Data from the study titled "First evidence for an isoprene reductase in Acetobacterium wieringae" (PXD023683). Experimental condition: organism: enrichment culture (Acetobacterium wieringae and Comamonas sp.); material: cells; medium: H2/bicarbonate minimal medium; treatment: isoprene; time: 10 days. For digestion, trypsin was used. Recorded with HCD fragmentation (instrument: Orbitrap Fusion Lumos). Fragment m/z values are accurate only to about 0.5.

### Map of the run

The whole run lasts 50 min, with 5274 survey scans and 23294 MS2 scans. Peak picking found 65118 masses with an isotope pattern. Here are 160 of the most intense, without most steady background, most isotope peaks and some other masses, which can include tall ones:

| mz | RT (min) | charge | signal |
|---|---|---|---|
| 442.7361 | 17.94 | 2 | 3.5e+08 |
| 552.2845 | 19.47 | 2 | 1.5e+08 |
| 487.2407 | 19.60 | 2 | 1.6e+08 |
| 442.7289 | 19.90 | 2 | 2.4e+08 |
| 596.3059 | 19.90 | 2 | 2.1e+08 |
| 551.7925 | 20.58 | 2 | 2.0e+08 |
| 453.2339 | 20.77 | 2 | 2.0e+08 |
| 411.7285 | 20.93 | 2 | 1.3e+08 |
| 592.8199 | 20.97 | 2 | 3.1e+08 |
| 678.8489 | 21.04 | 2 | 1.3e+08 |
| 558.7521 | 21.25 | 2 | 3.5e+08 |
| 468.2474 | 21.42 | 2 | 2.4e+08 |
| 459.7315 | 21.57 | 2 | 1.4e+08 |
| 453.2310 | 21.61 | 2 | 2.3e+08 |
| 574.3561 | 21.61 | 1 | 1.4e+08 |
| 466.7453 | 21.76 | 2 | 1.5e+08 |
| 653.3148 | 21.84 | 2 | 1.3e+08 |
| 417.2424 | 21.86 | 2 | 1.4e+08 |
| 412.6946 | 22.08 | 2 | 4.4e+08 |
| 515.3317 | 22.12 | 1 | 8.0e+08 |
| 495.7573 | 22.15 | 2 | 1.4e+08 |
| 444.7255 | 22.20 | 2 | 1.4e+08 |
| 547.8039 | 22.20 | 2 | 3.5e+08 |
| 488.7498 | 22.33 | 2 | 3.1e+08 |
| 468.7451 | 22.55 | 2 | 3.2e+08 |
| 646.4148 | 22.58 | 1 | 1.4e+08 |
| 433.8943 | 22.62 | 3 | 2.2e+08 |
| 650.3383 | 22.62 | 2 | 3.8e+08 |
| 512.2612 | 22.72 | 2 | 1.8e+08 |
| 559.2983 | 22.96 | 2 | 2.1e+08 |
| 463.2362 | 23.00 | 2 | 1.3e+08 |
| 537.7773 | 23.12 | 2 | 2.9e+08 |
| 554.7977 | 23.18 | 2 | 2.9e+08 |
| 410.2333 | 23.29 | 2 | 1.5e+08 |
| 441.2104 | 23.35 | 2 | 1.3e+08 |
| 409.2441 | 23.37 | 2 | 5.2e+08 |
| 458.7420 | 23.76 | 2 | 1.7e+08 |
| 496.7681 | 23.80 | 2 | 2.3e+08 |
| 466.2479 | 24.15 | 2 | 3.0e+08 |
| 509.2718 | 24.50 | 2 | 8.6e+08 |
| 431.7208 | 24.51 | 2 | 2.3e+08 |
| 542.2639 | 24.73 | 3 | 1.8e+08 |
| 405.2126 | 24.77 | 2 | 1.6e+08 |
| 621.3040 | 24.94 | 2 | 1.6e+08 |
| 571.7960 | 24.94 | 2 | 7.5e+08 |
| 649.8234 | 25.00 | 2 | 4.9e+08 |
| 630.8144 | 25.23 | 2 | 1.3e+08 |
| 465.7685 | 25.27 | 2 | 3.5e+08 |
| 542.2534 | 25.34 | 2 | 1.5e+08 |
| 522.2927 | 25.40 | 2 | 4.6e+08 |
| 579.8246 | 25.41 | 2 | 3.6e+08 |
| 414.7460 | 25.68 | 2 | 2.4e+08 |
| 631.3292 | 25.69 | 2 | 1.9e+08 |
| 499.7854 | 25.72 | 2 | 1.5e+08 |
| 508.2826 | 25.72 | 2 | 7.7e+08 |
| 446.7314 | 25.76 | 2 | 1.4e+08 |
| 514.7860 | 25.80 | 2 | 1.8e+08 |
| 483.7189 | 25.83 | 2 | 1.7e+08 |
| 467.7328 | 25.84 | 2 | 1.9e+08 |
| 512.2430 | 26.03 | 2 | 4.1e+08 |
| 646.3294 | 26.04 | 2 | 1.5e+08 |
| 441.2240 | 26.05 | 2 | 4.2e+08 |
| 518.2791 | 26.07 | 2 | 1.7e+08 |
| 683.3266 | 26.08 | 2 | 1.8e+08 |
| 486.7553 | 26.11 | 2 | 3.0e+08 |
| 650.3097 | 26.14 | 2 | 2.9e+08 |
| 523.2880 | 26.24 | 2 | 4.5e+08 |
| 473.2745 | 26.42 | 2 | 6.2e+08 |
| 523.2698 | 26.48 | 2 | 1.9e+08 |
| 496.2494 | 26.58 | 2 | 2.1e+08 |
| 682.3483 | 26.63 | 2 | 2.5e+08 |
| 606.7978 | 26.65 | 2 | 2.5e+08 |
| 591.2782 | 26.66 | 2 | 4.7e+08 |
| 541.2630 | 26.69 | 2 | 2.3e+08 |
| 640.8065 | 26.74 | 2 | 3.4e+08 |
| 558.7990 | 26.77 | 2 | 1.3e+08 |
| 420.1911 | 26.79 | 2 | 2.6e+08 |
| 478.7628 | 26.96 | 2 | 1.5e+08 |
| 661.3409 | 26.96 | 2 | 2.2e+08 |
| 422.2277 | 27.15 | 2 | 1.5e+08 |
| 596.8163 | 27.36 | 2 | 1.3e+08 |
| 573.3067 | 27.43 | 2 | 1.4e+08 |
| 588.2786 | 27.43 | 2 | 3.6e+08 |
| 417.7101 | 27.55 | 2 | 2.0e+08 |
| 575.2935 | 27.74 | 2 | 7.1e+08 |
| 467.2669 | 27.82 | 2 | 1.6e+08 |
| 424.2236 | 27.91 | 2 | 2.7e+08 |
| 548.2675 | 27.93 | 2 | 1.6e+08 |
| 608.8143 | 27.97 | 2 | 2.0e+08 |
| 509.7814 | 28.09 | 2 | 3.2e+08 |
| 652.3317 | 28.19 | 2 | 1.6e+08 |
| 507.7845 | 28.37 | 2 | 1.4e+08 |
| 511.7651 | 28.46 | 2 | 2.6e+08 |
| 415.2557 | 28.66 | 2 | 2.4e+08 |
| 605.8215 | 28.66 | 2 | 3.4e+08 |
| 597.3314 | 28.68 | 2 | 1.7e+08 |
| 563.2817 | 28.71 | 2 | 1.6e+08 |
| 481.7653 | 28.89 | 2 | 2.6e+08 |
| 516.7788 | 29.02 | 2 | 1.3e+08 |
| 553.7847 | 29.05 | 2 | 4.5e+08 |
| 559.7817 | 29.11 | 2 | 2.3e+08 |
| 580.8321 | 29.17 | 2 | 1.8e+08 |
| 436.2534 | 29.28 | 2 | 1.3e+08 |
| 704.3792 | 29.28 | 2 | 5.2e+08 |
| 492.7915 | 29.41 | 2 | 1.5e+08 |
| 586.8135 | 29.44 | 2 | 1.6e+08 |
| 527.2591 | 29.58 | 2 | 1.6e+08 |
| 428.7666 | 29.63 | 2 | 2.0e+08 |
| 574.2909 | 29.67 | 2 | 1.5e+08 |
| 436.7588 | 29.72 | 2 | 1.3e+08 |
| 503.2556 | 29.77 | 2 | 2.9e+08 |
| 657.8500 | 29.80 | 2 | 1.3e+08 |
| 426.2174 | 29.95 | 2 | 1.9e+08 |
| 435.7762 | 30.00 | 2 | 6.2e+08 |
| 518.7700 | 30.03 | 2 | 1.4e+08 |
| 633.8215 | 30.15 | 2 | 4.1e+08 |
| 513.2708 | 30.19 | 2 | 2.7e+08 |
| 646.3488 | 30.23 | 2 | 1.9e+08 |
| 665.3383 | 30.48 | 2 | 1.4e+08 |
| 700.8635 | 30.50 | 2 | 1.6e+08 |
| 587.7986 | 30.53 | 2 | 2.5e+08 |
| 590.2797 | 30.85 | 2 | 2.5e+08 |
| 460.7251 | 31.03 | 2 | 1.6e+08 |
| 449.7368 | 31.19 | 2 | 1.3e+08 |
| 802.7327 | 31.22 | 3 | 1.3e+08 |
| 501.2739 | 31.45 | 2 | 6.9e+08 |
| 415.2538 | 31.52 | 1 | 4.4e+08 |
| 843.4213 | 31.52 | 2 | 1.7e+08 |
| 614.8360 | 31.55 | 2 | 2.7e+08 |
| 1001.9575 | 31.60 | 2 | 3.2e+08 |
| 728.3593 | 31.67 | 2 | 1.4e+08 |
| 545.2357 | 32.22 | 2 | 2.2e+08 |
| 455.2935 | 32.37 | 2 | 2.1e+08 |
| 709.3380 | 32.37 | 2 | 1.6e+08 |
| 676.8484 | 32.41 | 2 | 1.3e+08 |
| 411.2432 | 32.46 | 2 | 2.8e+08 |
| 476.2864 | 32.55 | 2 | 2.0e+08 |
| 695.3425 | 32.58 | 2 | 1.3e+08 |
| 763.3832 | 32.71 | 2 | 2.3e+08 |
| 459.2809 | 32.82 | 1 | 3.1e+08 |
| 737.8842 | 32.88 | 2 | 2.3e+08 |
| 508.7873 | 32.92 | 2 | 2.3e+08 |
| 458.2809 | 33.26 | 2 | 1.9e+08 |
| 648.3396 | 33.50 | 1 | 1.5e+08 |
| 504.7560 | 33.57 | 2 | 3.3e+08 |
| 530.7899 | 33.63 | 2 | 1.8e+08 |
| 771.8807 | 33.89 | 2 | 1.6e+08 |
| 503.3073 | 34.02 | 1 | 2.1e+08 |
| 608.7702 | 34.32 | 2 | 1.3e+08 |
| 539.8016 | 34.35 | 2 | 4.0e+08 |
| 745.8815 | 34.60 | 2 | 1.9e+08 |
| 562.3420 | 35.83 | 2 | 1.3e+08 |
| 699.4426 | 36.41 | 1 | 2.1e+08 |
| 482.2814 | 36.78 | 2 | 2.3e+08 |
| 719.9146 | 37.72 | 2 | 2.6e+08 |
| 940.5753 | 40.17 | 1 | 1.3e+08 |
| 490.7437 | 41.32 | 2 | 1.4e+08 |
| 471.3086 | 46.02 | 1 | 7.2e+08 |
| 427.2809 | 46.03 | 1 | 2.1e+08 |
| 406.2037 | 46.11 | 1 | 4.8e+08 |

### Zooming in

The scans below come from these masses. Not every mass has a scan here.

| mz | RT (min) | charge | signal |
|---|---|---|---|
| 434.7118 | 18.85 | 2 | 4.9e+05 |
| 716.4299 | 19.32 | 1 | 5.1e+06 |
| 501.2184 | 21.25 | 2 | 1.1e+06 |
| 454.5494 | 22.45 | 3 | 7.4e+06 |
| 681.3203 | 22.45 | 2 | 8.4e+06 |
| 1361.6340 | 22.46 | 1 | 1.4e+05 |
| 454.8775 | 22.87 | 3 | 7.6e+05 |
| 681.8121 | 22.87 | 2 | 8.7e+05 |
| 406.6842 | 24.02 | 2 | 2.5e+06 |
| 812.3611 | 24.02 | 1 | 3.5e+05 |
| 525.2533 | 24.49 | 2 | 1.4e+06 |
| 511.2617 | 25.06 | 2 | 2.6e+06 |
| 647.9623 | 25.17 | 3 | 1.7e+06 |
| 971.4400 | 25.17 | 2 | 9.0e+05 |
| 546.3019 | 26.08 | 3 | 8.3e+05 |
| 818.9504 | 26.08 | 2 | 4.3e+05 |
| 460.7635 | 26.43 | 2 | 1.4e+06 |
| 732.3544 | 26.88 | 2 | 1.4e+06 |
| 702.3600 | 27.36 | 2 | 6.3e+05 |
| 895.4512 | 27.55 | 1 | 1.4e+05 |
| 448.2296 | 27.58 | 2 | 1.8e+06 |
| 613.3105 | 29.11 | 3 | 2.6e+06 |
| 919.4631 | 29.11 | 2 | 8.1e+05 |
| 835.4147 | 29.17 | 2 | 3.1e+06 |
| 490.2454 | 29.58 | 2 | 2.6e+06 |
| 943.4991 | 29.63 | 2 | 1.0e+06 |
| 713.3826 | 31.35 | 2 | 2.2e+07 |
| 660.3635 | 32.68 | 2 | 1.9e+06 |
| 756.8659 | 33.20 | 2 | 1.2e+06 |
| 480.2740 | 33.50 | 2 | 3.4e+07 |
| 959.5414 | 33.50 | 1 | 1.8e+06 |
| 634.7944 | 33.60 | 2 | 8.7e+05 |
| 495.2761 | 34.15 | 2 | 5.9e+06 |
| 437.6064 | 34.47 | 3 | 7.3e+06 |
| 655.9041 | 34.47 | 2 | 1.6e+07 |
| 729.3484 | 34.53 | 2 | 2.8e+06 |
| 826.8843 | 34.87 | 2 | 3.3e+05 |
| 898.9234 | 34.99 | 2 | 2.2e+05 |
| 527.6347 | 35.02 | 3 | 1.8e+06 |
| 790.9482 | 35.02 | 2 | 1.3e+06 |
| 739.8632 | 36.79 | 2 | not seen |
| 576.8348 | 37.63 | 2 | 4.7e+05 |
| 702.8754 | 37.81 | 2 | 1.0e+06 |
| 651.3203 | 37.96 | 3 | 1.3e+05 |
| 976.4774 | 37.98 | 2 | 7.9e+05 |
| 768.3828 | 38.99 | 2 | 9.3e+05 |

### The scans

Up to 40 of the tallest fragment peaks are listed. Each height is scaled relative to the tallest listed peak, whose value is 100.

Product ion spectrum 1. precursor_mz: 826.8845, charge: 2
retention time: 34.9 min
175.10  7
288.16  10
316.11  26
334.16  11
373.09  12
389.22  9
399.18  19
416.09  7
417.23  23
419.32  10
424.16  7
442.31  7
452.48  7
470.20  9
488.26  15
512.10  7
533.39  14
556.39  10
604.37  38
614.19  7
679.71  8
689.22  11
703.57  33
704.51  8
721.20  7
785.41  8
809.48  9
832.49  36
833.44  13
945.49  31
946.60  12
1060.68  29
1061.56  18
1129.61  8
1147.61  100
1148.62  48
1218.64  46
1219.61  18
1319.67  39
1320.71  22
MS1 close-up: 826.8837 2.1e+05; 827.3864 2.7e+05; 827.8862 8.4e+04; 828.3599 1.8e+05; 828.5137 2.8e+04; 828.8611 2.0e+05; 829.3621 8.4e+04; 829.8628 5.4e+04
Peptide candidates:
- EGM[+15.9949]TASDLEVANMIR: 99%
Fragment matches:
m/z 175.10: y1
m/z 288.16: y2
m/z 316.11: b3-18
m/z 334.16: b3
m/z 417.23: b4-18
m/z 419.32: y3
m/z 488.26: b5-18
m/z 533.39: y4
m/z 604.37: y5
m/z 703.57: y6
m/z 704.51: y6 M+1
m/z 832.49: y7
m/z 833.44: y7 M+1
m/z 945.49: y8
m/z 946.60: y8 M+1
m/z 1060.68: y9
m/z 1061.56: y9 M+1
m/z 1129.61: y10-18
m/z 1147.61: y10
m/z 1148.62: y10 M+1
m/z 1218.64: y11
m/z 1219.61: y11 M+1
m/z 1319.67: y12
m/z 1320.71: y12 M+1

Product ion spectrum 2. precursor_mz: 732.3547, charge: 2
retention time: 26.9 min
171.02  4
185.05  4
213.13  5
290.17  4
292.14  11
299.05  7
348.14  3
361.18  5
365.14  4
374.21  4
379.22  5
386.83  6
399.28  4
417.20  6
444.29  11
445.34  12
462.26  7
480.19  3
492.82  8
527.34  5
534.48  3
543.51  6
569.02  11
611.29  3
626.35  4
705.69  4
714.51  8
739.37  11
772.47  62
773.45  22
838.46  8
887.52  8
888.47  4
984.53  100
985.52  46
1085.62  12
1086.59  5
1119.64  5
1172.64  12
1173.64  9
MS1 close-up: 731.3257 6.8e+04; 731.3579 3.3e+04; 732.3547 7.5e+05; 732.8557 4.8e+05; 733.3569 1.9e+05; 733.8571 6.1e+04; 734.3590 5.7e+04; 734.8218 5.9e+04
Peptide candidates:
- AGYSTPDPTEAQVK: 99%
Fragment matches:
m/z 292.14: b3
m/z 361.18: b4-18
m/z 374.21: y3
m/z 379.22: b4
m/z 386.83: y7^2
m/z 444.29: y8^2
m/z 445.34: y4
m/z 462.26: b5-18
m/z 480.19: b5
m/z 492.82: y9^2
m/z 543.51: y10^2
m/z 772.47: y7
m/z 773.45: y7 M+1
m/z 887.52: y8
m/z 888.47: y8 M+1
m/z 984.53: y9
m/z 985.52: y9 M+1
m/z 1085.62: y10
m/z 1086.59: y10 M+1
m/z 1172.64: y11
m/z 1173.64: y11 M+1

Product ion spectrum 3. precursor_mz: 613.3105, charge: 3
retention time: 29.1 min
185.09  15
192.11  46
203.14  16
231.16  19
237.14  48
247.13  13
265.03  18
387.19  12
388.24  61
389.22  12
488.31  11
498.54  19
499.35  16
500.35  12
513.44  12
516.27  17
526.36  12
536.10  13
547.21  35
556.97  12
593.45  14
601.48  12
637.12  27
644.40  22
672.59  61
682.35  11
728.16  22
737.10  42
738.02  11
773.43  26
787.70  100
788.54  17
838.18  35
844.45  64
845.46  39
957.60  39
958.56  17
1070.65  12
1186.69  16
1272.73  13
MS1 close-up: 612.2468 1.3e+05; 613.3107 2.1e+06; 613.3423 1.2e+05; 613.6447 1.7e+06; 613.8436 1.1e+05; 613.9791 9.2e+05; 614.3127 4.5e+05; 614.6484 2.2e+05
Peptide candidates:
- YTTEASDLLAEKQPGSK: 99%
Fragment matches:
m/z 237.14: a2
m/z 247.13: b2-18
m/z 265.03: b2
m/z 387.19: y7^2
m/z 388.24: y4
m/z 389.22: y4 M+1
m/z 516.27: y5
m/z 536.10: y10^2
m/z 593.45: y11^2
m/z 637.12: y12^2
m/z 644.40: y6
m/z 672.59: y13^2
m/z 737.10: y14^2
m/z 773.43: y7
m/z 787.70: y15^2
m/z 838.18: y16^2
m/z 844.45: y8
m/z 845.46: y8 M+1
m/z 957.60: y9
m/z 958.56: y9 M+1
m/z 1070.65: y10
m/z 1272.73: y12

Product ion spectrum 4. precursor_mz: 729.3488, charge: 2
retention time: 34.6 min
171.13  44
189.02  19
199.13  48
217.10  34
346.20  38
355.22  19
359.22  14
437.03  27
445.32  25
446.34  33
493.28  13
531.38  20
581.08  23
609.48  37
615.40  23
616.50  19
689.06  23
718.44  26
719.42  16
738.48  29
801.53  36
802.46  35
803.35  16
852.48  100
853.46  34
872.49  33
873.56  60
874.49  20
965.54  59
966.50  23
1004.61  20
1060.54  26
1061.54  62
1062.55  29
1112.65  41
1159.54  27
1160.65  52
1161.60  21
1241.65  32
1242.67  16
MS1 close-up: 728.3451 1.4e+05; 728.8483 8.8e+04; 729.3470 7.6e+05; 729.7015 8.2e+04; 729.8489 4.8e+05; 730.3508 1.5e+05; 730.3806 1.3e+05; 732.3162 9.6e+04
Peptide candidates:
- SEEFLNEYSLAR: 99%
Fragment matches:
m/z 189.02: a2
m/z 199.13: b2-18
m/z 217.10: b2
m/z 346.20: b3
m/z 359.22: y3
m/z 446.34: y4
m/z 493.28: b4
m/z 609.48: y5
m/z 738.48: y6
m/z 852.48: y7
m/z 853.46: y7 M+1
m/z 965.54: y8
m/z 966.50: y8 M+1
m/z 1112.65: y9
m/z 1241.65: y10
m/z 1242.67: y10 M+1

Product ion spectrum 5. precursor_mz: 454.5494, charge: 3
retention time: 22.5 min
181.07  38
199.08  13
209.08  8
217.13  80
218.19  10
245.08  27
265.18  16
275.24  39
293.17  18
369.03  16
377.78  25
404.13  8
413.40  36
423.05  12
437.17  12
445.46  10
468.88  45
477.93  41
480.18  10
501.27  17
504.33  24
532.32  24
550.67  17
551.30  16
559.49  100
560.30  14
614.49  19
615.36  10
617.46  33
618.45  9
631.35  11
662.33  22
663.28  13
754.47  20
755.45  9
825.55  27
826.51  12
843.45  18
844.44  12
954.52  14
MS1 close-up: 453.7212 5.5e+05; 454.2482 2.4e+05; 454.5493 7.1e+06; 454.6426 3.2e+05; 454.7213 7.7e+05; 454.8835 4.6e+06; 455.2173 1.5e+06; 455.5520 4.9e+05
Peptide candidates:
- DEYEAHINDKK: 99%
Fragment matches:
m/z 217.13: a2
m/z 245.08: b2
m/z 275.24: y2
m/z 377.78: y6^2
m/z 413.40: y7^2
m/z 468.88: y8-18^2
m/z 477.93: y8^2
m/z 504.33: y4
m/z 559.49: y9^2
m/z 617.46: y5
m/z 618.45: y5 M+1
m/z 754.47: y6
m/z 755.45: y6 M+1
m/z 825.55: y7
m/z 826.51: y7 M+1
m/z 954.52: y8

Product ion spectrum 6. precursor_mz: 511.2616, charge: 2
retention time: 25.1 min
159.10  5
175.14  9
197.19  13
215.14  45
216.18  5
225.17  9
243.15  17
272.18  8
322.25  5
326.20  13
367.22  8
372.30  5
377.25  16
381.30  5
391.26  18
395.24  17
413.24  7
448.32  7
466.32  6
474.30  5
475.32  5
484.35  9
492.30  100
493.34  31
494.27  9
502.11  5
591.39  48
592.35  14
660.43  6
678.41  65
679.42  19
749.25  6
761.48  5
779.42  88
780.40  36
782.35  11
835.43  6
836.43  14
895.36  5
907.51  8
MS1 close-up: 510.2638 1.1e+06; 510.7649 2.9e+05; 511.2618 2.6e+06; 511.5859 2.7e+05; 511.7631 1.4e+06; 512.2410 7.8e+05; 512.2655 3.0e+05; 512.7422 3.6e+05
Peptide candidates:
- ELTSVTSER: 99%
Fragment matches:
m/z 175.14: y1
m/z 215.14: a2
m/z 225.17: b2-18
m/z 243.15: b2
m/z 326.20: b3-18
m/z 381.30: y7-18^2
m/z 391.26: y3
m/z 413.24: b4-18
m/z 474.30: y4-18
m/z 475.32: y4-17
m/z 492.30: y4
m/z 493.34: y4 M+1
m/z 591.39: y5
m/z 592.35: y5 M+1
m/z 660.43: y6-18
m/z 678.41: y6
m/z 679.42: y6 M+1
m/z 761.48: y7-18
m/z 779.42: y7
m/z 780.40: y7 M+1

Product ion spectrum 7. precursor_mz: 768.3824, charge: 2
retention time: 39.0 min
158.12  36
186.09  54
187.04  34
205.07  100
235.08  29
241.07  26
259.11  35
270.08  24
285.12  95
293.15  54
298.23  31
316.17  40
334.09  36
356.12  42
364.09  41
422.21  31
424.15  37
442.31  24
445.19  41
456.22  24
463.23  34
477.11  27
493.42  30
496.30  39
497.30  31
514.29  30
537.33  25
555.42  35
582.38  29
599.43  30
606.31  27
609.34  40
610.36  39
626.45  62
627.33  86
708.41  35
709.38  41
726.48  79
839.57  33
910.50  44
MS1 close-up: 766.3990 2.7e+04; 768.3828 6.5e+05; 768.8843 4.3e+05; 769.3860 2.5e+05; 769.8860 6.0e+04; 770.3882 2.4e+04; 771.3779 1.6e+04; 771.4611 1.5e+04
Peptide candidates:
- NAVATGLVLAYEEGE: 99%
Fragment matches:
m/z 158.12: a2
m/z 186.09: b2
m/z 205.07: y2
m/z 285.12: b3
m/z 334.09: y3
m/z 356.12: b4
m/z 463.23: y4
m/z 514.29: b6
m/z 609.34: b7-18
m/z 627.33: b7
m/z 708.41: b8-18
m/z 726.48: b8
m/z 839.57: b9
m/z 910.50: b10

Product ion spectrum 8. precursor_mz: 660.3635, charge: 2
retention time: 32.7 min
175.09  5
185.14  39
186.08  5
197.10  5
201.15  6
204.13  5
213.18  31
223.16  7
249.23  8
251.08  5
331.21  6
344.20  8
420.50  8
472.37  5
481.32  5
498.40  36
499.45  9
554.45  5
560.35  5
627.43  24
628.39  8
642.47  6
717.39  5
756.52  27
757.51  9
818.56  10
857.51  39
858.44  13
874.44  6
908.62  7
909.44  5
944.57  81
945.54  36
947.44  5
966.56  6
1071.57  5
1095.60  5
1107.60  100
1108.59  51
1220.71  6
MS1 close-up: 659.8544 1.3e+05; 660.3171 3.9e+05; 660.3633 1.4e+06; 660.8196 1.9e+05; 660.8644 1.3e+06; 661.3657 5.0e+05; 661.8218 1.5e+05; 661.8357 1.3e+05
Peptide candidates:
- VLYSTEEPIIR: 99%
Fragment matches:
m/z 175.09: y1
m/z 185.14: a2
m/z 213.18: b2
m/z 481.32: y4-17
m/z 498.40: y4
m/z 499.45: y4 M+1
m/z 554.45: y9^2
m/z 627.43: y5
m/z 628.39: y5 M+1
m/z 756.52: y6
m/z 757.51: y6 M+1
m/z 857.51: y7
m/z 858.44: y7 M+1
m/z 944.57: y8
m/z 945.54: y8 M+1
m/z 1107.60: y9
m/z 1108.59: y9 M+1
m/z 1220.71: y10

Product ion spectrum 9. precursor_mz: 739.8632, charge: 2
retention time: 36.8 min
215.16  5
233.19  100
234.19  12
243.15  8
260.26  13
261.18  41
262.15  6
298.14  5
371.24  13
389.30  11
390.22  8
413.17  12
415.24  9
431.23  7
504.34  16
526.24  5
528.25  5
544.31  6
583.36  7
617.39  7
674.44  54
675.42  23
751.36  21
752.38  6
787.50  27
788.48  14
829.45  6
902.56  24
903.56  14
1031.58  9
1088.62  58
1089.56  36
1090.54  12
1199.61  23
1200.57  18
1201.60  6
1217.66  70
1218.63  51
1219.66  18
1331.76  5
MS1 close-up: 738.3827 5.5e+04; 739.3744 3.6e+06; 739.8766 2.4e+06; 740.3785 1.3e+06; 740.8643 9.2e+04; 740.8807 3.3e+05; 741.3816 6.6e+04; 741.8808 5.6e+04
Peptide candidates:
- EMQLLIPYDDNK: 90%
Fragment matches:
m/z 233.19: a2
m/z 261.18: y2
m/z 371.24: b3-18
m/z 389.30: b3
m/z 751.36: y6
m/z 752.38: y6 M+1
m/z 1218.63: y10 or b10
m/z 1331.76: y11-18

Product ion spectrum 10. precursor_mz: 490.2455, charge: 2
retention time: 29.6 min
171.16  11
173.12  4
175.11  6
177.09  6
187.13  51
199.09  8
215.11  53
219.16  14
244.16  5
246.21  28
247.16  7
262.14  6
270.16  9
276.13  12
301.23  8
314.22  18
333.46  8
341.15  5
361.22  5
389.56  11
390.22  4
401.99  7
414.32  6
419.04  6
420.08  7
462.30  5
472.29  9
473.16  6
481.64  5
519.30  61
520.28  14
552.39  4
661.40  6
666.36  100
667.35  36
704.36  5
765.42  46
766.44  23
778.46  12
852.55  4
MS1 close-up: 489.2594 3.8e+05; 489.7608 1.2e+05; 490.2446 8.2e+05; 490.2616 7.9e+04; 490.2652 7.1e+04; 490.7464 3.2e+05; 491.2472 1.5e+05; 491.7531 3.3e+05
Peptide candidates:
- DVVFGTDAR: 99%
Fragment matches:
m/z 175.11: y1
m/z 187.13: a2
m/z 215.11: b2
m/z 246.21: y2
m/z 314.22: b3
m/z 361.22: y3
m/z 462.30: y4
m/z 519.30: y5
m/z 520.28: y5 M+1
m/z 666.36: y6
m/z 667.35: y6 M+1
m/z 765.42: y7
m/z 766.44: y7 M+1

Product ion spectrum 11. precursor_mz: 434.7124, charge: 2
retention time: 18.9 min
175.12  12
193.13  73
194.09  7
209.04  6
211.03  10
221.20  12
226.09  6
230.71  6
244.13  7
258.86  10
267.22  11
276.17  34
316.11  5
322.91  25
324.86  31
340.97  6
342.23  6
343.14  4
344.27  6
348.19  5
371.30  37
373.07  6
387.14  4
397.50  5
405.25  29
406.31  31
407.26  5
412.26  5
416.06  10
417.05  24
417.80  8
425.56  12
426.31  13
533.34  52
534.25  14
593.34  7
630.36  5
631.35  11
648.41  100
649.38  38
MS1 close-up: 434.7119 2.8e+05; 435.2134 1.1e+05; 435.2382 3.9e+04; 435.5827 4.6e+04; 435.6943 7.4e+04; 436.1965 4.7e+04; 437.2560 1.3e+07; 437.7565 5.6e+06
Peptide candidates:
- GYDKETR: 99%
Fragment matches:
m/z 175.12: y1
m/z 193.13: a2
m/z 221.20: b2
m/z 267.22: y4^2
m/z 276.17: y2
m/z 324.86: y5^2
m/z 387.14: y3-18
m/z 405.25: y3
m/z 406.31: y6^2
m/z 425.56: prec-18^2
m/z 533.34: y4
m/z 534.25: y4 M+1
m/z 593.34: b5
m/z 630.36: y5-18
m/z 631.35: y5-17
m/z 648.41: y5
m/z 649.38: y5 M+1

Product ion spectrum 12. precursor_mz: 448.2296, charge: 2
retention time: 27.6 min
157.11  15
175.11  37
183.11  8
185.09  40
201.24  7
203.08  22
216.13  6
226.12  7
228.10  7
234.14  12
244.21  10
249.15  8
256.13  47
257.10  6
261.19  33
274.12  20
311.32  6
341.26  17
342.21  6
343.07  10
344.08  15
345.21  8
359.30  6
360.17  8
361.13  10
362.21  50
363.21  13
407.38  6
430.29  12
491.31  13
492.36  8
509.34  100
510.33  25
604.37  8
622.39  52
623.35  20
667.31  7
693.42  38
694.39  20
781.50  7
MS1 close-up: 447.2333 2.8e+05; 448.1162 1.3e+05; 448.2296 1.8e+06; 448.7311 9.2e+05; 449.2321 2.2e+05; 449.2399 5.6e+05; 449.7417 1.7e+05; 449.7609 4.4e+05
Peptide candidates:
- DSAIFTNK: 90%
Fragment matches:
m/z 175.11: a2
m/z 185.09: b2-18
m/z 203.08: b2
m/z 244.21: y2-17
m/z 256.13: b3-18
m/z 261.19: y2
m/z 274.12: b3
m/z 359.30: a4
m/z 362.21: y3
m/z 363.21: y3 M+1
m/z 491.31: y4-18
m/z 509.34: y4
m/z 510.33: y4 M+1
m/z 604.37: y5-18
m/z 622.39: y5
m/z 623.35: y5 M+1
m/z 693.42: y6
m/z 694.39: y6 M+1

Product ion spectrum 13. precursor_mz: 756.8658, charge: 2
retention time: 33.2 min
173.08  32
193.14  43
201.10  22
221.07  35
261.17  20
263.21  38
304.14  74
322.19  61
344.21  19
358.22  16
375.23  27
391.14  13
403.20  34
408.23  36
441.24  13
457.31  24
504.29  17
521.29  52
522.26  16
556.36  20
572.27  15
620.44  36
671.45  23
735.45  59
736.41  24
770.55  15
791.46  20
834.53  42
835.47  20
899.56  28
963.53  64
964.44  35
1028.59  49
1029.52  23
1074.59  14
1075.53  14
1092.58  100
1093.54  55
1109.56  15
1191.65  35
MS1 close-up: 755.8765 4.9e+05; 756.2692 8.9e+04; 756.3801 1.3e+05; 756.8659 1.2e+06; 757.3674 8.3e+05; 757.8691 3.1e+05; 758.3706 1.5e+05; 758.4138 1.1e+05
Peptide candidates:
- GYTVEEVDVLM[+15.9949]NK: 99%
Fragment matches:
m/z 193.14: a2
m/z 221.07: b2
m/z 261.17: y2
m/z 304.14: b3-18
m/z 322.19: b3
m/z 391.14: y3-17
m/z 403.20: b4-18
m/z 408.23: y3
m/z 504.29: y4-17
m/z 521.29: y4
m/z 620.44: y5
m/z 735.45: y6
m/z 736.41: y6 M+1
m/z 834.53: y7
m/z 835.47: y7 M+1
m/z 963.53: y8
m/z 964.44: y8 M+1
m/z 1074.59: y9-18
m/z 1092.58: y9
m/z 1093.54: y9 M+1
m/z 1191.65: y10

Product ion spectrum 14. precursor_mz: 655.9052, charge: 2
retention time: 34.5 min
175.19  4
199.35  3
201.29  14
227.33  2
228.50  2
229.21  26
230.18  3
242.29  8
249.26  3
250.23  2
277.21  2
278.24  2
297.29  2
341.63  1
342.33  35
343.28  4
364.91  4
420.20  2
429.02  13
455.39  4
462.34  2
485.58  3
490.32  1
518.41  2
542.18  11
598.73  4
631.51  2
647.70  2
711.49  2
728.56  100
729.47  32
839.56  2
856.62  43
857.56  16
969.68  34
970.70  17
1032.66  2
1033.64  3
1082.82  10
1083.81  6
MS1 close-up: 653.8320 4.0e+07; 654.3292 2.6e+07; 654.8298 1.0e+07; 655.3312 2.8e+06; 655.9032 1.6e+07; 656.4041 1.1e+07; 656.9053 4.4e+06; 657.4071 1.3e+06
Peptide candidates:
- DIIIKPIITER: 99%
Fragment matches:
m/z 175.19: y1
m/z 201.29: a2
m/z 229.21: b2
m/z 342.33: b3
m/z 364.91: y6^2
m/z 429.02: y7^2
m/z 455.39: b4
m/z 485.58: y8^2
m/z 518.41: y4
m/z 542.18: y9^2
m/z 598.73: y10^2
m/z 631.51: y5
m/z 711.49: y6-17
m/z 728.56: y6
m/z 729.47: y6 M+1
m/z 839.56: y7-17
m/z 856.62: y7
m/z 857.56: y7 M+1
m/z 969.68: y8
m/z 970.70: y8 M+1
m/z 1082.82: y9
m/z 1083.81: y9 M+1

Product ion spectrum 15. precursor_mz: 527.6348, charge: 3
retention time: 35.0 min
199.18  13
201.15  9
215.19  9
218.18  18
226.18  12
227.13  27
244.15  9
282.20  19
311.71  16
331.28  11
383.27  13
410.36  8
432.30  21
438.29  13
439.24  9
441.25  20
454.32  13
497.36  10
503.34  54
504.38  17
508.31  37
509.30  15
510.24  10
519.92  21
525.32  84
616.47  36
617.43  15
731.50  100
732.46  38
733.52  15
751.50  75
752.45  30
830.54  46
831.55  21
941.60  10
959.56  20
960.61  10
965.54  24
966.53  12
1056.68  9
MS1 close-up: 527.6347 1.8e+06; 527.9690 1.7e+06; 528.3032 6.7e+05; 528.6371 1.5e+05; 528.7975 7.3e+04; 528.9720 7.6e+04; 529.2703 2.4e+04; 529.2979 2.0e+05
Peptide candidates:
- DKPLAPEVDLATIAK: 99%
Fragment matches:
m/z 201.15: y2-17
m/z 218.18: y2
m/z 226.18: b2-18
m/z 227.13: b2-17
m/z 244.15: b2
m/z 311.71: b6^2
m/z 331.28: y3
m/z 432.30: y4
m/z 454.32: b4
m/z 497.36: a5
m/z 503.34: y5
m/z 504.38: y5 M+1
m/z 508.31: b5-17
m/z 509.30: b5-17 M+1
m/z 519.92: y10-18^2
m/z 525.32: b5
m/z 616.47: y6
m/z 617.43: y6 M+1
m/z 731.50: y7
m/z 732.46: y7 M+1
m/z 751.50: b7
m/z 752.45: b7 M+1
m/z 830.54: y8
m/z 831.55: y8 M+1
m/z 941.60: y9-18
m/z 959.56: y9
m/z 960.61: y9 M+1
m/z 965.54: b9
m/z 966.53: b9 M+1
m/z 1056.68: y10

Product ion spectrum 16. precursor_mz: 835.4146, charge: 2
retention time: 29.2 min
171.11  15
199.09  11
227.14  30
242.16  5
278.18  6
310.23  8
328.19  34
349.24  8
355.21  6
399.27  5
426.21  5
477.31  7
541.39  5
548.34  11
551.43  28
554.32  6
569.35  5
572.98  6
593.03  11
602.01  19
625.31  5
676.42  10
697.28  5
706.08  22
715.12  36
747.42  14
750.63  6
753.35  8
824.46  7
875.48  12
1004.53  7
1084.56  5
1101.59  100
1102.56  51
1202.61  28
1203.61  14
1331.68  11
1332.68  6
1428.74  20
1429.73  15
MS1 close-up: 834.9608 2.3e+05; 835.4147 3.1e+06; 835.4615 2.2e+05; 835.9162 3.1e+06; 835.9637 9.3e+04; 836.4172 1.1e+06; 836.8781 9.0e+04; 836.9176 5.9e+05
Peptide candidates:
- GLAPETPEQAQAQAMK: 99%
Fragment matches:
m/z 171.11: b2
m/z 242.16: b3
m/z 278.18: y2
m/z 349.24: y3
m/z 477.31: y4
m/z 541.39: a6
m/z 548.34: y5
m/z 551.43: y10^2 or b6-18
m/z 569.35: b6
m/z 593.03: y11-18^2
m/z 602.01: y11^2
m/z 676.42: y6
m/z 706.08: y13-18^2
m/z 715.12: y13^2
m/z 747.42: y7
m/z 750.63: y14^2
m/z 875.48: y8
m/z 1004.53: y9
m/z 1084.56: y10-17
m/z 1101.59: y10
m/z 1102.56: y10 M+1
m/z 1202.61: y11
m/z 1203.61: y11 M+1
m/z 1331.68: y12
m/z 1332.68: y12 M+1
m/z 1428.74: y13
m/z 1429.73: y13 M+1

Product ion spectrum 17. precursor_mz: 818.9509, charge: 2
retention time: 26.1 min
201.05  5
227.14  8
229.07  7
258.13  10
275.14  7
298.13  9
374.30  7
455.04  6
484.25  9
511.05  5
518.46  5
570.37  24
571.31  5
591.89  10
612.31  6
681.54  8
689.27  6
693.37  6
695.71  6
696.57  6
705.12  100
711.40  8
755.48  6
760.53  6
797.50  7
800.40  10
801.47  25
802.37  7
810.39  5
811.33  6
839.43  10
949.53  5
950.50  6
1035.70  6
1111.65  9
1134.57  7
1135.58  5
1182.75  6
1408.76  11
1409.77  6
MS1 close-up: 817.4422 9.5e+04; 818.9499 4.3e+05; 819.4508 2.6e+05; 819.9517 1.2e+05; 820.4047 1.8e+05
Peptide candidates:
- VEPEAADKVQPVVQK: 99%
Fragment matches:
m/z 201.05: a2
m/z 229.07: b2
m/z 258.13: y2-17
m/z 275.14: y2
m/z 298.13: a3
m/z 374.30: y3
m/z 570.37: y5
m/z 571.31: y5 M+1
m/z 591.89: y11^2
m/z 681.54: y6-17
m/z 705.12: y13^2
m/z 760.53: y14-18^2
m/z 797.50: y7
m/z 1111.65: y10
m/z 1182.75: y11
m/z 1408.76: y13
m/z 1409.77: y13 M+1

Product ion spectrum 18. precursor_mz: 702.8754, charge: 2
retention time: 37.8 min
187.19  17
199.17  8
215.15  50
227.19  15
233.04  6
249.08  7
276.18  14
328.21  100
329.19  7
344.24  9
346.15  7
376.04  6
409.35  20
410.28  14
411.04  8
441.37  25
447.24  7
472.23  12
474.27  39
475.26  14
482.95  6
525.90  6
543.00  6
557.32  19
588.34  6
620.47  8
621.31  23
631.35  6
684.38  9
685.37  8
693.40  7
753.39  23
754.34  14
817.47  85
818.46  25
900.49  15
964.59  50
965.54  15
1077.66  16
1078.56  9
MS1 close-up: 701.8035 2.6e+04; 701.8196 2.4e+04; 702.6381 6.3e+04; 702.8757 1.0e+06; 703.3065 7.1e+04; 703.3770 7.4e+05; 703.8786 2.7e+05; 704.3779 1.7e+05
Peptide candidates:
- DVILFPTM[+15.9949]KPID: 99%
Fragment matches:
m/z 187.19: a2
m/z 215.15: b2
m/z 328.21: b3
m/z 344.24: y3
m/z 409.35: y7^2
m/z 441.37: b4
m/z 472.23: y4
m/z 482.95: y8^2
m/z 588.34: b5
m/z 817.47: y7
m/z 818.46: y7 M+1
m/z 964.59: y8
m/z 965.54: y8 M+1
m/z 1077.66: y9
m/z 1078.56: y9 M+1

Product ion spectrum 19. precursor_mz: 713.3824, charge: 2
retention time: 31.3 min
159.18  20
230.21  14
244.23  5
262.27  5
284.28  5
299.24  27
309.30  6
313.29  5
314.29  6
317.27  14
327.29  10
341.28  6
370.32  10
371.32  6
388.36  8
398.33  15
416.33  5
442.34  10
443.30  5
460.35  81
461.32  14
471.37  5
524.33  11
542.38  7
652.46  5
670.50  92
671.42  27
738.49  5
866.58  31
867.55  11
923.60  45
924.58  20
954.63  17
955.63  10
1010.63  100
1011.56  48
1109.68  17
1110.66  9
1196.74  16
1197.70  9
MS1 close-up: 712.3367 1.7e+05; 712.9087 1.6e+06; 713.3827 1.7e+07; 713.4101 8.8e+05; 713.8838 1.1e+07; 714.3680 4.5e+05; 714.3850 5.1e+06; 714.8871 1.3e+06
Peptide candidates:
- TGASVSGPVPLPTDK: 99%
Fragment matches:
m/z 159.18: b2
m/z 230.21: b3
m/z 244.23: y2-18
m/z 262.27: y2
m/z 299.24: b4-18
m/z 317.27: b4
m/z 388.36: a5
m/z 398.33: b5-18
m/z 416.33: b5
m/z 442.34: y4-18
m/z 460.35: y4
m/z 461.32: y4 M+1
m/z 542.38: b7-18
m/z 652.46: y6-18
m/z 670.50: y6
m/z 671.42: y6 M+1
m/z 738.49: b9-18
m/z 866.58: y8
m/z 867.55: y8 M+1
m/z 923.60: y9
m/z 924.58: y9 M+1
m/z 1010.63: y10
m/z 1011.56: y10 M+1
m/z 1109.68: y11
m/z 1110.66: y11 M+1
m/z 1196.74: y12
m/z 1197.70: y12 M+1

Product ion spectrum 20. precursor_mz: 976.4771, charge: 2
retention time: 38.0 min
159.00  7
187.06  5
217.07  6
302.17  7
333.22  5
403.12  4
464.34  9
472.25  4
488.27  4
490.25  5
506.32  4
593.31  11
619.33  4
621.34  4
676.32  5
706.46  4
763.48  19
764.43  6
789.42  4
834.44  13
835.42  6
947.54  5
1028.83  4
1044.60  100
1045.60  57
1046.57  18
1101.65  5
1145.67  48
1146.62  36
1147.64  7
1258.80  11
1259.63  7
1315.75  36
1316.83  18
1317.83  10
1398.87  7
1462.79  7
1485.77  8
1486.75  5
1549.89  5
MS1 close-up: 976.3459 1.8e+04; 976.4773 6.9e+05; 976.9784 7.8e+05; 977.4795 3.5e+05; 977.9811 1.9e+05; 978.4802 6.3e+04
Peptide candidates:
- SVDTSM[+15.9949]GLTPLAGLEMGTR: 99%
Fragment matches:
m/z 187.06: b2
m/z 302.17: b3
m/z 333.22: y3
m/z 403.12: b4
m/z 464.34: y4
m/z 472.25: b5-18
m/z 490.25: b5
m/z 593.31: y5
m/z 619.33: b6-18
m/z 676.32: b7-18
m/z 706.46: y6
m/z 763.48: y7
m/z 764.43: y7 M+1
m/z 789.42: b8-18
m/z 834.44: y8
m/z 835.42: y8 M+1
m/z 947.54: y9
m/z 1044.60: y10
m/z 1045.60: y10 M+1
m/z 1101.65: b11-17
m/z 1145.67: y11
m/z 1146.62: y11 M+1
m/z 1258.80: y12
m/z 1259.63: y12 M+1
m/z 1315.75: y13
m/z 1316.83: y13 M+1
m/z 1462.79: y14
m/z 1549.89: y15

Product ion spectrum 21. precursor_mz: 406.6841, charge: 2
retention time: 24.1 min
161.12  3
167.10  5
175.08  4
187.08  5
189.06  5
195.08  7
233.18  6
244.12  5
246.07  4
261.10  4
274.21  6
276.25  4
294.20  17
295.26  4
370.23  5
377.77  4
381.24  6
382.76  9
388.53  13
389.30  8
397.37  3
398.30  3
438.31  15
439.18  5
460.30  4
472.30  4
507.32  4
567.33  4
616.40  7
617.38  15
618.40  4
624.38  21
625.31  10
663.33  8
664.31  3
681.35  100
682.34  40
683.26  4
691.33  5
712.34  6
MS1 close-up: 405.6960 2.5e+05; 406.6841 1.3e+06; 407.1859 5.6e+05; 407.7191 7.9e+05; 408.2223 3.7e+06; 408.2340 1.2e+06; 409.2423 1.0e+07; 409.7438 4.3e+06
Peptide candidates:
- MGGEGSFK: 99%
Fragment matches:
m/z 161.12: a2
m/z 189.06: b2
m/z 246.07: b3
m/z 276.25: y2-18
m/z 294.20: y2
m/z 381.24: y3
m/z 438.31: y4
m/z 439.18: y4 M+1
m/z 567.33: y5
m/z 624.38: y6
m/z 625.31: y6 M+1
m/z 663.33: y7-18
m/z 681.35: y7
m/z 682.34: y7 M+1

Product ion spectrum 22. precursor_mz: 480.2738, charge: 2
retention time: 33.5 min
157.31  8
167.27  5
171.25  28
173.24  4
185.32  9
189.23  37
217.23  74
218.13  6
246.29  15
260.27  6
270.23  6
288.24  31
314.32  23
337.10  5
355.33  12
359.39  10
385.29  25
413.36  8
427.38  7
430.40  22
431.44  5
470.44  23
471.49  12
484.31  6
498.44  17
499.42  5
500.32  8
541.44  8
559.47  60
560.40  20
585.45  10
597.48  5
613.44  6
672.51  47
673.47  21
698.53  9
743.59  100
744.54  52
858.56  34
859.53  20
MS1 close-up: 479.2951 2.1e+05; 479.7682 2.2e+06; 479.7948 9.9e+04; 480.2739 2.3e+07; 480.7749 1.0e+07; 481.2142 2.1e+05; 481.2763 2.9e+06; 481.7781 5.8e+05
Peptide candidates:
- TDAIEALVK: 99%
Fragment matches:
m/z 189.23: a2
m/z 217.23: b2
m/z 246.29: y2
m/z 260.27: a3
m/z 270.23: b3-18
m/z 288.24: b3
m/z 337.10: y6^2
m/z 359.39: y3
m/z 413.36: y4-17
m/z 430.40: y4
m/z 431.44: y4 M+1
m/z 541.44: y5-18
m/z 559.47: y5
m/z 560.40: y5 M+1
m/z 672.51: y6
m/z 673.47: y6 M+1
m/z 743.59: y7
m/z 744.54: y7 M+1
m/z 858.56: y8
m/z 859.53: y8 M+1

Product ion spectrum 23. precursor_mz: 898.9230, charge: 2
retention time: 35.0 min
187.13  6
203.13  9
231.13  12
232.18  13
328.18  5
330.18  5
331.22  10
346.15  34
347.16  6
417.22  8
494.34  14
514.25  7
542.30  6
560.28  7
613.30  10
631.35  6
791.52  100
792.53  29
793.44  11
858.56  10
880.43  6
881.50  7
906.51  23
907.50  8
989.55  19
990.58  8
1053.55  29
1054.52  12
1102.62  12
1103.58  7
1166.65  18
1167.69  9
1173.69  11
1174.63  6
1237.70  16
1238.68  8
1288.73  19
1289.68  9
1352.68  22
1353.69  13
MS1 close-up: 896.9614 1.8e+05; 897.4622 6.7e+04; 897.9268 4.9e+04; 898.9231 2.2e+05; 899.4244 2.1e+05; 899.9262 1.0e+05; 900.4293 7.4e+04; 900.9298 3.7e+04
Peptide candidates:
- TEDVDALM[+15.9949]DPSLYVGR: 99%
Fragment matches:
m/z 203.13: a2
m/z 231.13: b2
m/z 232.18: y2
m/z 328.18: b3-18
m/z 331.22: y3
m/z 346.15: b3
m/z 417.22: a4
m/z 494.34: y4
m/z 542.30: b5-18
m/z 560.28: b5
m/z 613.30: b6-18
m/z 631.35: b6
m/z 791.52: y7
m/z 792.53: y7 M+1
m/z 906.51: y8
m/z 907.50: y8 M+1
m/z 1053.55: y9
m/z 1054.52: y9 M+1
m/z 1166.65: y10
m/z 1167.69: y10 M+1
m/z 1237.70: y11
m/z 1238.68: y11 M+1
m/z 1352.68: y12
m/z 1353.69: y12 M+1

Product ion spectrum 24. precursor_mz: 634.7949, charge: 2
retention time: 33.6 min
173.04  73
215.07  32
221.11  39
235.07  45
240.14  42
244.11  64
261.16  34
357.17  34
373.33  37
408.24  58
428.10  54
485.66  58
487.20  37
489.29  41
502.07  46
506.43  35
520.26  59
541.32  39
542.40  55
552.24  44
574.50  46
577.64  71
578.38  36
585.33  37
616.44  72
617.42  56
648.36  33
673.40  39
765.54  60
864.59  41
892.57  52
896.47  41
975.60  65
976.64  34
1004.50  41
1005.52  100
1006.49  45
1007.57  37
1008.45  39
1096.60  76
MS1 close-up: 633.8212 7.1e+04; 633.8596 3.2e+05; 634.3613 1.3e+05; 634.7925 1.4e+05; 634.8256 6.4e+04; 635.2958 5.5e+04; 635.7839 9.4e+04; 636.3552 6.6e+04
Peptide candidates:
- TAAEMDELFNK: 99%
Fragment matches:
m/z 173.04: b2
m/z 244.11: b3
m/z 261.16: y2
m/z 373.33: b4
m/z 408.24: y3
m/z 765.54: y6
m/z 896.47: y7
m/z 1008.45: b9
m/z 1096.60: y9

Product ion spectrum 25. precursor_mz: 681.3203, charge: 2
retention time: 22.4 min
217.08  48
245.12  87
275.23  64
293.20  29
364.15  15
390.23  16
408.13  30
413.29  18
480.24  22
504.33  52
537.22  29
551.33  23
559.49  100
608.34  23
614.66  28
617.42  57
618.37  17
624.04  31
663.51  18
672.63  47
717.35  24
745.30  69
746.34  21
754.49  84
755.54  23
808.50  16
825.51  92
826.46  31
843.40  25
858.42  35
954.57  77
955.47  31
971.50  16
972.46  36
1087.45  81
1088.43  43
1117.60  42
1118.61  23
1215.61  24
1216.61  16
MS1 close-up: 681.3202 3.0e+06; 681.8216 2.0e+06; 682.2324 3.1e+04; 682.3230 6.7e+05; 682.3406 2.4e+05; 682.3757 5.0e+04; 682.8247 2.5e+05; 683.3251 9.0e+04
Same neutral mass as scan 5, in a different charge state and at about the same time. Recurring here: scan 5's y2, y4, y5, y6, y7, y7^2, y8 and y9^2.
Peptide candidates:
- DEYEAHINDKK: 99%
Fragment matches:
m/z 217.08: a2
m/z 245.12: b2
m/z 275.23: y2
m/z 390.23: b3-18 or y3
m/z 408.13: b3
m/z 413.29: y7^2
m/z 504.33: y4
m/z 537.22: b4
m/z 559.49: y9^2
m/z 608.34: b5
m/z 617.42: y5
m/z 618.37: y5 M+1
m/z 624.04: y10^2
m/z 672.63: prec-18^2
m/z 717.35: a6
m/z 745.30: b6
m/z 746.34: b6 M+1
m/z 754.49: y6
m/z 755.54: y6 M+1
m/z 808.50: y7-17
m/z 825.51: y7
m/z 826.46: y7 M+1
m/z 858.42: b7
m/z 954.57: y8
m/z 955.47: y8 M+1
m/z 972.46: b8
m/z 1087.45: b9
m/z 1088.43: b9 M+1
m/z 1117.60: y9
m/z 1118.61: y9 M+1
m/z 1215.61: b10
m/z 1216.61: b10 M+1

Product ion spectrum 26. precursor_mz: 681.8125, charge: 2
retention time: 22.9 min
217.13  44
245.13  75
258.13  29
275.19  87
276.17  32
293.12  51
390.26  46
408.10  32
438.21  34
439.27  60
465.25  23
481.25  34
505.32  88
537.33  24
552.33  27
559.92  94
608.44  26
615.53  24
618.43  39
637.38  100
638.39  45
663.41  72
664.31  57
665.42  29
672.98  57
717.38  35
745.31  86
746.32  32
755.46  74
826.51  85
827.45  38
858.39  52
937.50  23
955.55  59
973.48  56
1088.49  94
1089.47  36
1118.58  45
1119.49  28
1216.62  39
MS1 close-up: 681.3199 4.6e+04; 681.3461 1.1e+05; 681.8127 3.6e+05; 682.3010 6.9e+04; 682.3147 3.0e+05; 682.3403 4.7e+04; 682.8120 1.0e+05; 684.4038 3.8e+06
Relative to scan 5, the neutral mass is about 0.98 Da heavier. Shared peaks include scan 5's b2, y2 and y9^2.
Peptide candidates:
- DEYEAHIN[+0.9840]DKK: 99%
Fragment matches:
m/z 217.13: a2
m/z 245.13: b2
m/z 258.13: y2-17
m/z 275.19: y2
m/z 390.26: y3
m/z 408.10: b3
m/z 505.32: y4
m/z 537.33: b4
m/z 559.92: y9^2
m/z 608.44: b5
m/z 615.53: y10-18^2
m/z 618.43: y5
m/z 672.98: prec-18^2
m/z 745.31: b6
m/z 746.32: b6 M+1
m/z 755.46: y6
m/z 826.51: y7
m/z 827.45: y7 M+1
m/z 858.39: b7
m/z 937.50: y8-18
m/z 955.55: y8
m/z 973.48: b8
m/z 1088.49: b9
m/z 1089.47: b9 M+1
m/z 1118.58: y9
m/z 1119.49: y9 M+1
m/z 1216.62: b10

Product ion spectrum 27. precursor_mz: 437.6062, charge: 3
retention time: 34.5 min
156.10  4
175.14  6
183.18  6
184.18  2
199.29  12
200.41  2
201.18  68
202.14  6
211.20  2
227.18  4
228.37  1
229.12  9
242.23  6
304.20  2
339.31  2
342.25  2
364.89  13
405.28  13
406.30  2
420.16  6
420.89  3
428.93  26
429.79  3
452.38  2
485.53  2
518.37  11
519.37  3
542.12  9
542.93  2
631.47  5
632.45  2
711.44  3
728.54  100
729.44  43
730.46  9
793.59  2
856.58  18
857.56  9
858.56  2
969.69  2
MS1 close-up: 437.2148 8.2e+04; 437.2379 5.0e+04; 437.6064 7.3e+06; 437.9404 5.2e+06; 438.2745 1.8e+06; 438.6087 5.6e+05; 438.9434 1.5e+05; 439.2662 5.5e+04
The same neutral mass as scan 14, at another charge and at about the same time. The peaks in common include scan 14's y5, y6, y6^2, y7, y7^2, y8, y8^2 and y9^2.
Peptide candidates:
- DIIIKPIITER: 99%
Fragment matches:
m/z 175.14: y1
m/z 201.18: a2
m/z 211.20: b2-18
m/z 229.12: b2
m/z 304.20: y2
m/z 342.25: b3
m/z 364.89: y6^2
m/z 405.28: y3
m/z 406.30: y3 M+1
m/z 428.93: y7^2
m/z 485.53: y8^2
m/z 518.37: y4
m/z 519.37: y4 M+1
m/z 542.12: y9^2
m/z 631.47: y5
m/z 632.45: y5 M+1
m/z 711.44: y6-17
m/z 728.54: y6
m/z 729.44: y6 M+1
m/z 793.59: b7
m/z 856.58: y7
m/z 857.56: y7 M+1
m/z 969.69: y8

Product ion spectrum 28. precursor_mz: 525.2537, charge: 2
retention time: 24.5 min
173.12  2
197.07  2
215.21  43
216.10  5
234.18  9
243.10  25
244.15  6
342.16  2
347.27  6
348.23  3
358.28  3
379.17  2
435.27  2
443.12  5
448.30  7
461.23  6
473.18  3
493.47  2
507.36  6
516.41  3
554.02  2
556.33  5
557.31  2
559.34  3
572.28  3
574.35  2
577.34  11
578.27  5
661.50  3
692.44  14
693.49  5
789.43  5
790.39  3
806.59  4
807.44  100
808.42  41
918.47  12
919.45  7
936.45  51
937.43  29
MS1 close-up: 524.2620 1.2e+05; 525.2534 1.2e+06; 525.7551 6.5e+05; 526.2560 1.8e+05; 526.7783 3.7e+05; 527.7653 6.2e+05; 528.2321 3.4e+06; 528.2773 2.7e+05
Peptide candidates:
- LEDDETLSK: 99%
Fragment matches:
m/z 215.21: a2
m/z 234.18: y2
m/z 243.10: b2
m/z 347.27: y3
m/z 358.28: b3
m/z 448.30: y4
m/z 473.18: b4
m/z 516.41: prec-18^2
m/z 559.34: y5-18
m/z 574.35: a5
m/z 577.34: y5
m/z 578.27: y5 M+1
m/z 692.44: y6
m/z 693.49: y6 M+1
m/z 789.43: y7-18
m/z 807.44: y7
m/z 808.42: y7 M+1
m/z 918.47: y8-18
m/z 936.45: y8
m/z 937.43: y8 M+1

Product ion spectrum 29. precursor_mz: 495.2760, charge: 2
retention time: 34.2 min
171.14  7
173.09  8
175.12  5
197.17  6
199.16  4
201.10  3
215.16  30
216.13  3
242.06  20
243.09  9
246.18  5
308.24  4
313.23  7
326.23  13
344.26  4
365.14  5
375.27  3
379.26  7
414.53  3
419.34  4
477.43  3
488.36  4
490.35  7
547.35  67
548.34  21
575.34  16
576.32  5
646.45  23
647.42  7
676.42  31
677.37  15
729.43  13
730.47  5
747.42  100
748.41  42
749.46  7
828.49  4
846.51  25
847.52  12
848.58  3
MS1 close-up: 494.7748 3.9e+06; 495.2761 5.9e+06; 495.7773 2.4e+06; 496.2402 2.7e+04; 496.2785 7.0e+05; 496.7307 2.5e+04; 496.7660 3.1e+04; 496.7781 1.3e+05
Peptide candidates:
- EITVGAMLR: 99%
Fragment matches:
m/z 175.12: y1
m/z 215.16: a2
m/z 326.23: b3-18
m/z 344.26: b3
m/z 419.34: y3
m/z 490.35: y4
m/z 547.35: y5
m/z 548.34: y5 M+1
m/z 646.45: y6
m/z 647.42: y6 M+1
m/z 729.43: y7-18
m/z 747.42: y7
m/z 748.41: y7 M+1

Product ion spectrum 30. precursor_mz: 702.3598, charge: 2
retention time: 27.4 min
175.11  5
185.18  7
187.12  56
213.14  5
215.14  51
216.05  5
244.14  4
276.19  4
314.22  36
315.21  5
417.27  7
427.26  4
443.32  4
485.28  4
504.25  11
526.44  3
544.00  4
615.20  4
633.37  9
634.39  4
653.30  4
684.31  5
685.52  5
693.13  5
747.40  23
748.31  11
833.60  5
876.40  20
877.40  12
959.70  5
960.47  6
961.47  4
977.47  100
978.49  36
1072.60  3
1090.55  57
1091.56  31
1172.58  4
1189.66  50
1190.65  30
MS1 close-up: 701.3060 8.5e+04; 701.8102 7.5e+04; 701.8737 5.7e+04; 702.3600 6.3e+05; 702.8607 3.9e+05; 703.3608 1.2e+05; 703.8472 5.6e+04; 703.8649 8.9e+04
Peptide candidates:
- TIVITENESNQR: 99%
Fragment matches:
m/z 175.11: y1
m/z 187.12: a2
m/z 215.14: b2
m/z 314.22: b3
m/z 417.27: y3
m/z 427.26: b4
m/z 504.25: y4
m/z 633.37: y5
m/z 634.39: y5 M+1
m/z 747.40: y6
m/z 748.31: y6 M+1
m/z 876.40: y7
m/z 877.40: y7 M+1
m/z 960.47: y8-17
m/z 961.47: y8-17 M+1
m/z 977.47: y8
m/z 978.49: y8 M+1
m/z 1072.60: y9-18
m/z 1090.55: y9
m/z 1091.56: y9 M+1
m/z 1172.58: y10-17
m/z 1189.66: y10
m/z 1190.65: y10 M+1

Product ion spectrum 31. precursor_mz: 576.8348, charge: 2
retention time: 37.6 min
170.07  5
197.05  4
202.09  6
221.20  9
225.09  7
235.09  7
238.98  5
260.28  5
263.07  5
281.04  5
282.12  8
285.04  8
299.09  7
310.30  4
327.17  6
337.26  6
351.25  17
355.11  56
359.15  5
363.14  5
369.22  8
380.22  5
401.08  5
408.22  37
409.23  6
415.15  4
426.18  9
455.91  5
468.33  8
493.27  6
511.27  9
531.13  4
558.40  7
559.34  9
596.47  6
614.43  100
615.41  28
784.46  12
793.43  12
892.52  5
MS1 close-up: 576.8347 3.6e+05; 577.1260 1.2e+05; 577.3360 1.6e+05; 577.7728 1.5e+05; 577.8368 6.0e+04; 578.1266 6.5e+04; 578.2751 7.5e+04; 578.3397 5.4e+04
Peptide candidates:
- [-17.0265]-QIGSGIPGTVLK: 99%
Fragment matches:
m/z 197.05: a2
m/z 225.09: b2
m/z 260.28: y2
m/z 282.12: b3
m/z 351.25: b4-18
m/z 359.15: y3
m/z 369.22: b4
m/z 408.22: b5-18
m/z 426.18: b5
m/z 511.27: a6
m/z 614.43: y6
m/z 615.41: y6 M+1
m/z 784.46: y8

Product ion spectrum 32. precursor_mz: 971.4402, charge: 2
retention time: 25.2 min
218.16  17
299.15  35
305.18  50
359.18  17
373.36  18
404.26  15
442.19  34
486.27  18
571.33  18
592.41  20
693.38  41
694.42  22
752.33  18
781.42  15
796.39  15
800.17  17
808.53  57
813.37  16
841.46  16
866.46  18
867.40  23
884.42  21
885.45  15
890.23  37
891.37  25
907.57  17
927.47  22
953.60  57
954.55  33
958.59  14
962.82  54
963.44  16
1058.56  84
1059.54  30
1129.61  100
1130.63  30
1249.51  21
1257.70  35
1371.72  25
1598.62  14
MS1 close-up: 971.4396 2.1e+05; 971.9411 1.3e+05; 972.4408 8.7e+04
Peptide candidates:
- YYDENKASYDTSTVSAK: 99%
Fragment matches:
m/z 218.16: y2
m/z 299.15: a2
m/z 305.18: y3
m/z 404.26: y4
m/z 442.19: b3
m/z 486.27: y9^2 or b8^2
m/z 571.33: b4
m/z 592.41: y6
m/z 693.38: y7
m/z 694.42: y7 M+1
m/z 796.39: b6-17
m/z 808.53: y8
m/z 813.37: b6
m/z 866.46: b7-18
m/z 867.40: b7-17
m/z 884.42: b7
m/z 890.23: y16^2
m/z 962.82: prec-18^2
m/z 1058.56: y10
m/z 1059.54: y10 M+1
m/z 1129.61: y11
m/z 1130.63: y11 M+1
m/z 1249.51: b10
m/z 1257.70: y12
m/z 1371.72: y13

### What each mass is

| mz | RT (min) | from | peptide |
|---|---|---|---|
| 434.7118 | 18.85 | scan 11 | GYDKETR |
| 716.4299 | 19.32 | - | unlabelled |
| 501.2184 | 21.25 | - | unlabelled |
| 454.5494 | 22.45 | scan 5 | DEYEAHINDKK |
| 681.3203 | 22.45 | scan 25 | DEYEAHINDKK |
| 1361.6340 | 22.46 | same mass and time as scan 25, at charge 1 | DEYEAHINDKK |
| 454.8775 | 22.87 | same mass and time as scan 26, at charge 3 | DEYEAHIN[+0.9840]DKK |
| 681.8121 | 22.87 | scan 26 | DEYEAHIN[+0.9840]DKK |
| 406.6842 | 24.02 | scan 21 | MGGEGSFK |
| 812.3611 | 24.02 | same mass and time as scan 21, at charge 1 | MGGEGSFK |
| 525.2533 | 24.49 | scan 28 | LEDDETLSK |
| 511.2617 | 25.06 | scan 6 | ELTSVTSER |
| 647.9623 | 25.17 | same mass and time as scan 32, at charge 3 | YYDENKASYDTSTVSAK |
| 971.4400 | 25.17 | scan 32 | YYDENKASYDTSTVSAK |
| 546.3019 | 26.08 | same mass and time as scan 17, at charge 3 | VEPEAADKVQPVVQK |
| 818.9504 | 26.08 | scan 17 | VEPEAADKVQPVVQK |
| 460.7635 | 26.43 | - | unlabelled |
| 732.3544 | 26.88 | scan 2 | AGYSTPDPTEAQVK |
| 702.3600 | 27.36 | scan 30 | TIVITENESNQR |
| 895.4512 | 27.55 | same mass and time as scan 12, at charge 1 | DSAIFTNK |
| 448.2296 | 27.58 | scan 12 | DSAIFTNK |
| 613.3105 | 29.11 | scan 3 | YTTEASDLLAEKQPGSK |
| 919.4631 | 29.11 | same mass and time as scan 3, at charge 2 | YTTEASDLLAEKQPGSK |
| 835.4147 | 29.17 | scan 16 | GLAPETPEQAQAQAMK |
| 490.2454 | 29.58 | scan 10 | DVVFGTDAR |
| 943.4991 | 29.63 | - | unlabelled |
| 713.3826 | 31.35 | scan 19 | TGASVSGPVPLPTDK |
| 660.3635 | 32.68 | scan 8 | VLYSTEEPIIR |
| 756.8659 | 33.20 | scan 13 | GYTVEEVDVLM[+15.9949]NK |
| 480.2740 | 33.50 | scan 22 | TDAIEALVK |
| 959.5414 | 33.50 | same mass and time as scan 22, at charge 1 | TDAIEALVK |
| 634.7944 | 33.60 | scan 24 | TAAEMDELFNK |
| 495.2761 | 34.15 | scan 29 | EITVGAMLR |
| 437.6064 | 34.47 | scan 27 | DIIIKPIITER |
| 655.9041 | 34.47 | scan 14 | DIIIKPIITER |
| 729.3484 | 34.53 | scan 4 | SEEFLNEYSLAR |
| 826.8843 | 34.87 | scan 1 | EGM[+15.9949]TASDLEVANMIR |
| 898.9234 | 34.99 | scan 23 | TEDVDALM[+15.9949]DPSLYVGR |
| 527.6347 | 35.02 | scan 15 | DKPLAPEVDLATIAK |
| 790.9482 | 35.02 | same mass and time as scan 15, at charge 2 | DKPLAPEVDLATIAK |
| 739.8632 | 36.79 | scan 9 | EMQLLIPYDDNK |
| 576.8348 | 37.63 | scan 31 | [-17.0265]-QIGSGIPGTVLK |
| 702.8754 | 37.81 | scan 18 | DVILFPTM[+15.9949]KPID |
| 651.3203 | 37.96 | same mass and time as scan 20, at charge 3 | SVDTSM[+15.9949]GLTPLAGLEMGTR |
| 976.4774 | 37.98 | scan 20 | SVDTSM[+15.9949]GLTPLAGLEMGTR |
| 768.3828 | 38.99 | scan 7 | NAVATGLVLAYEEGE |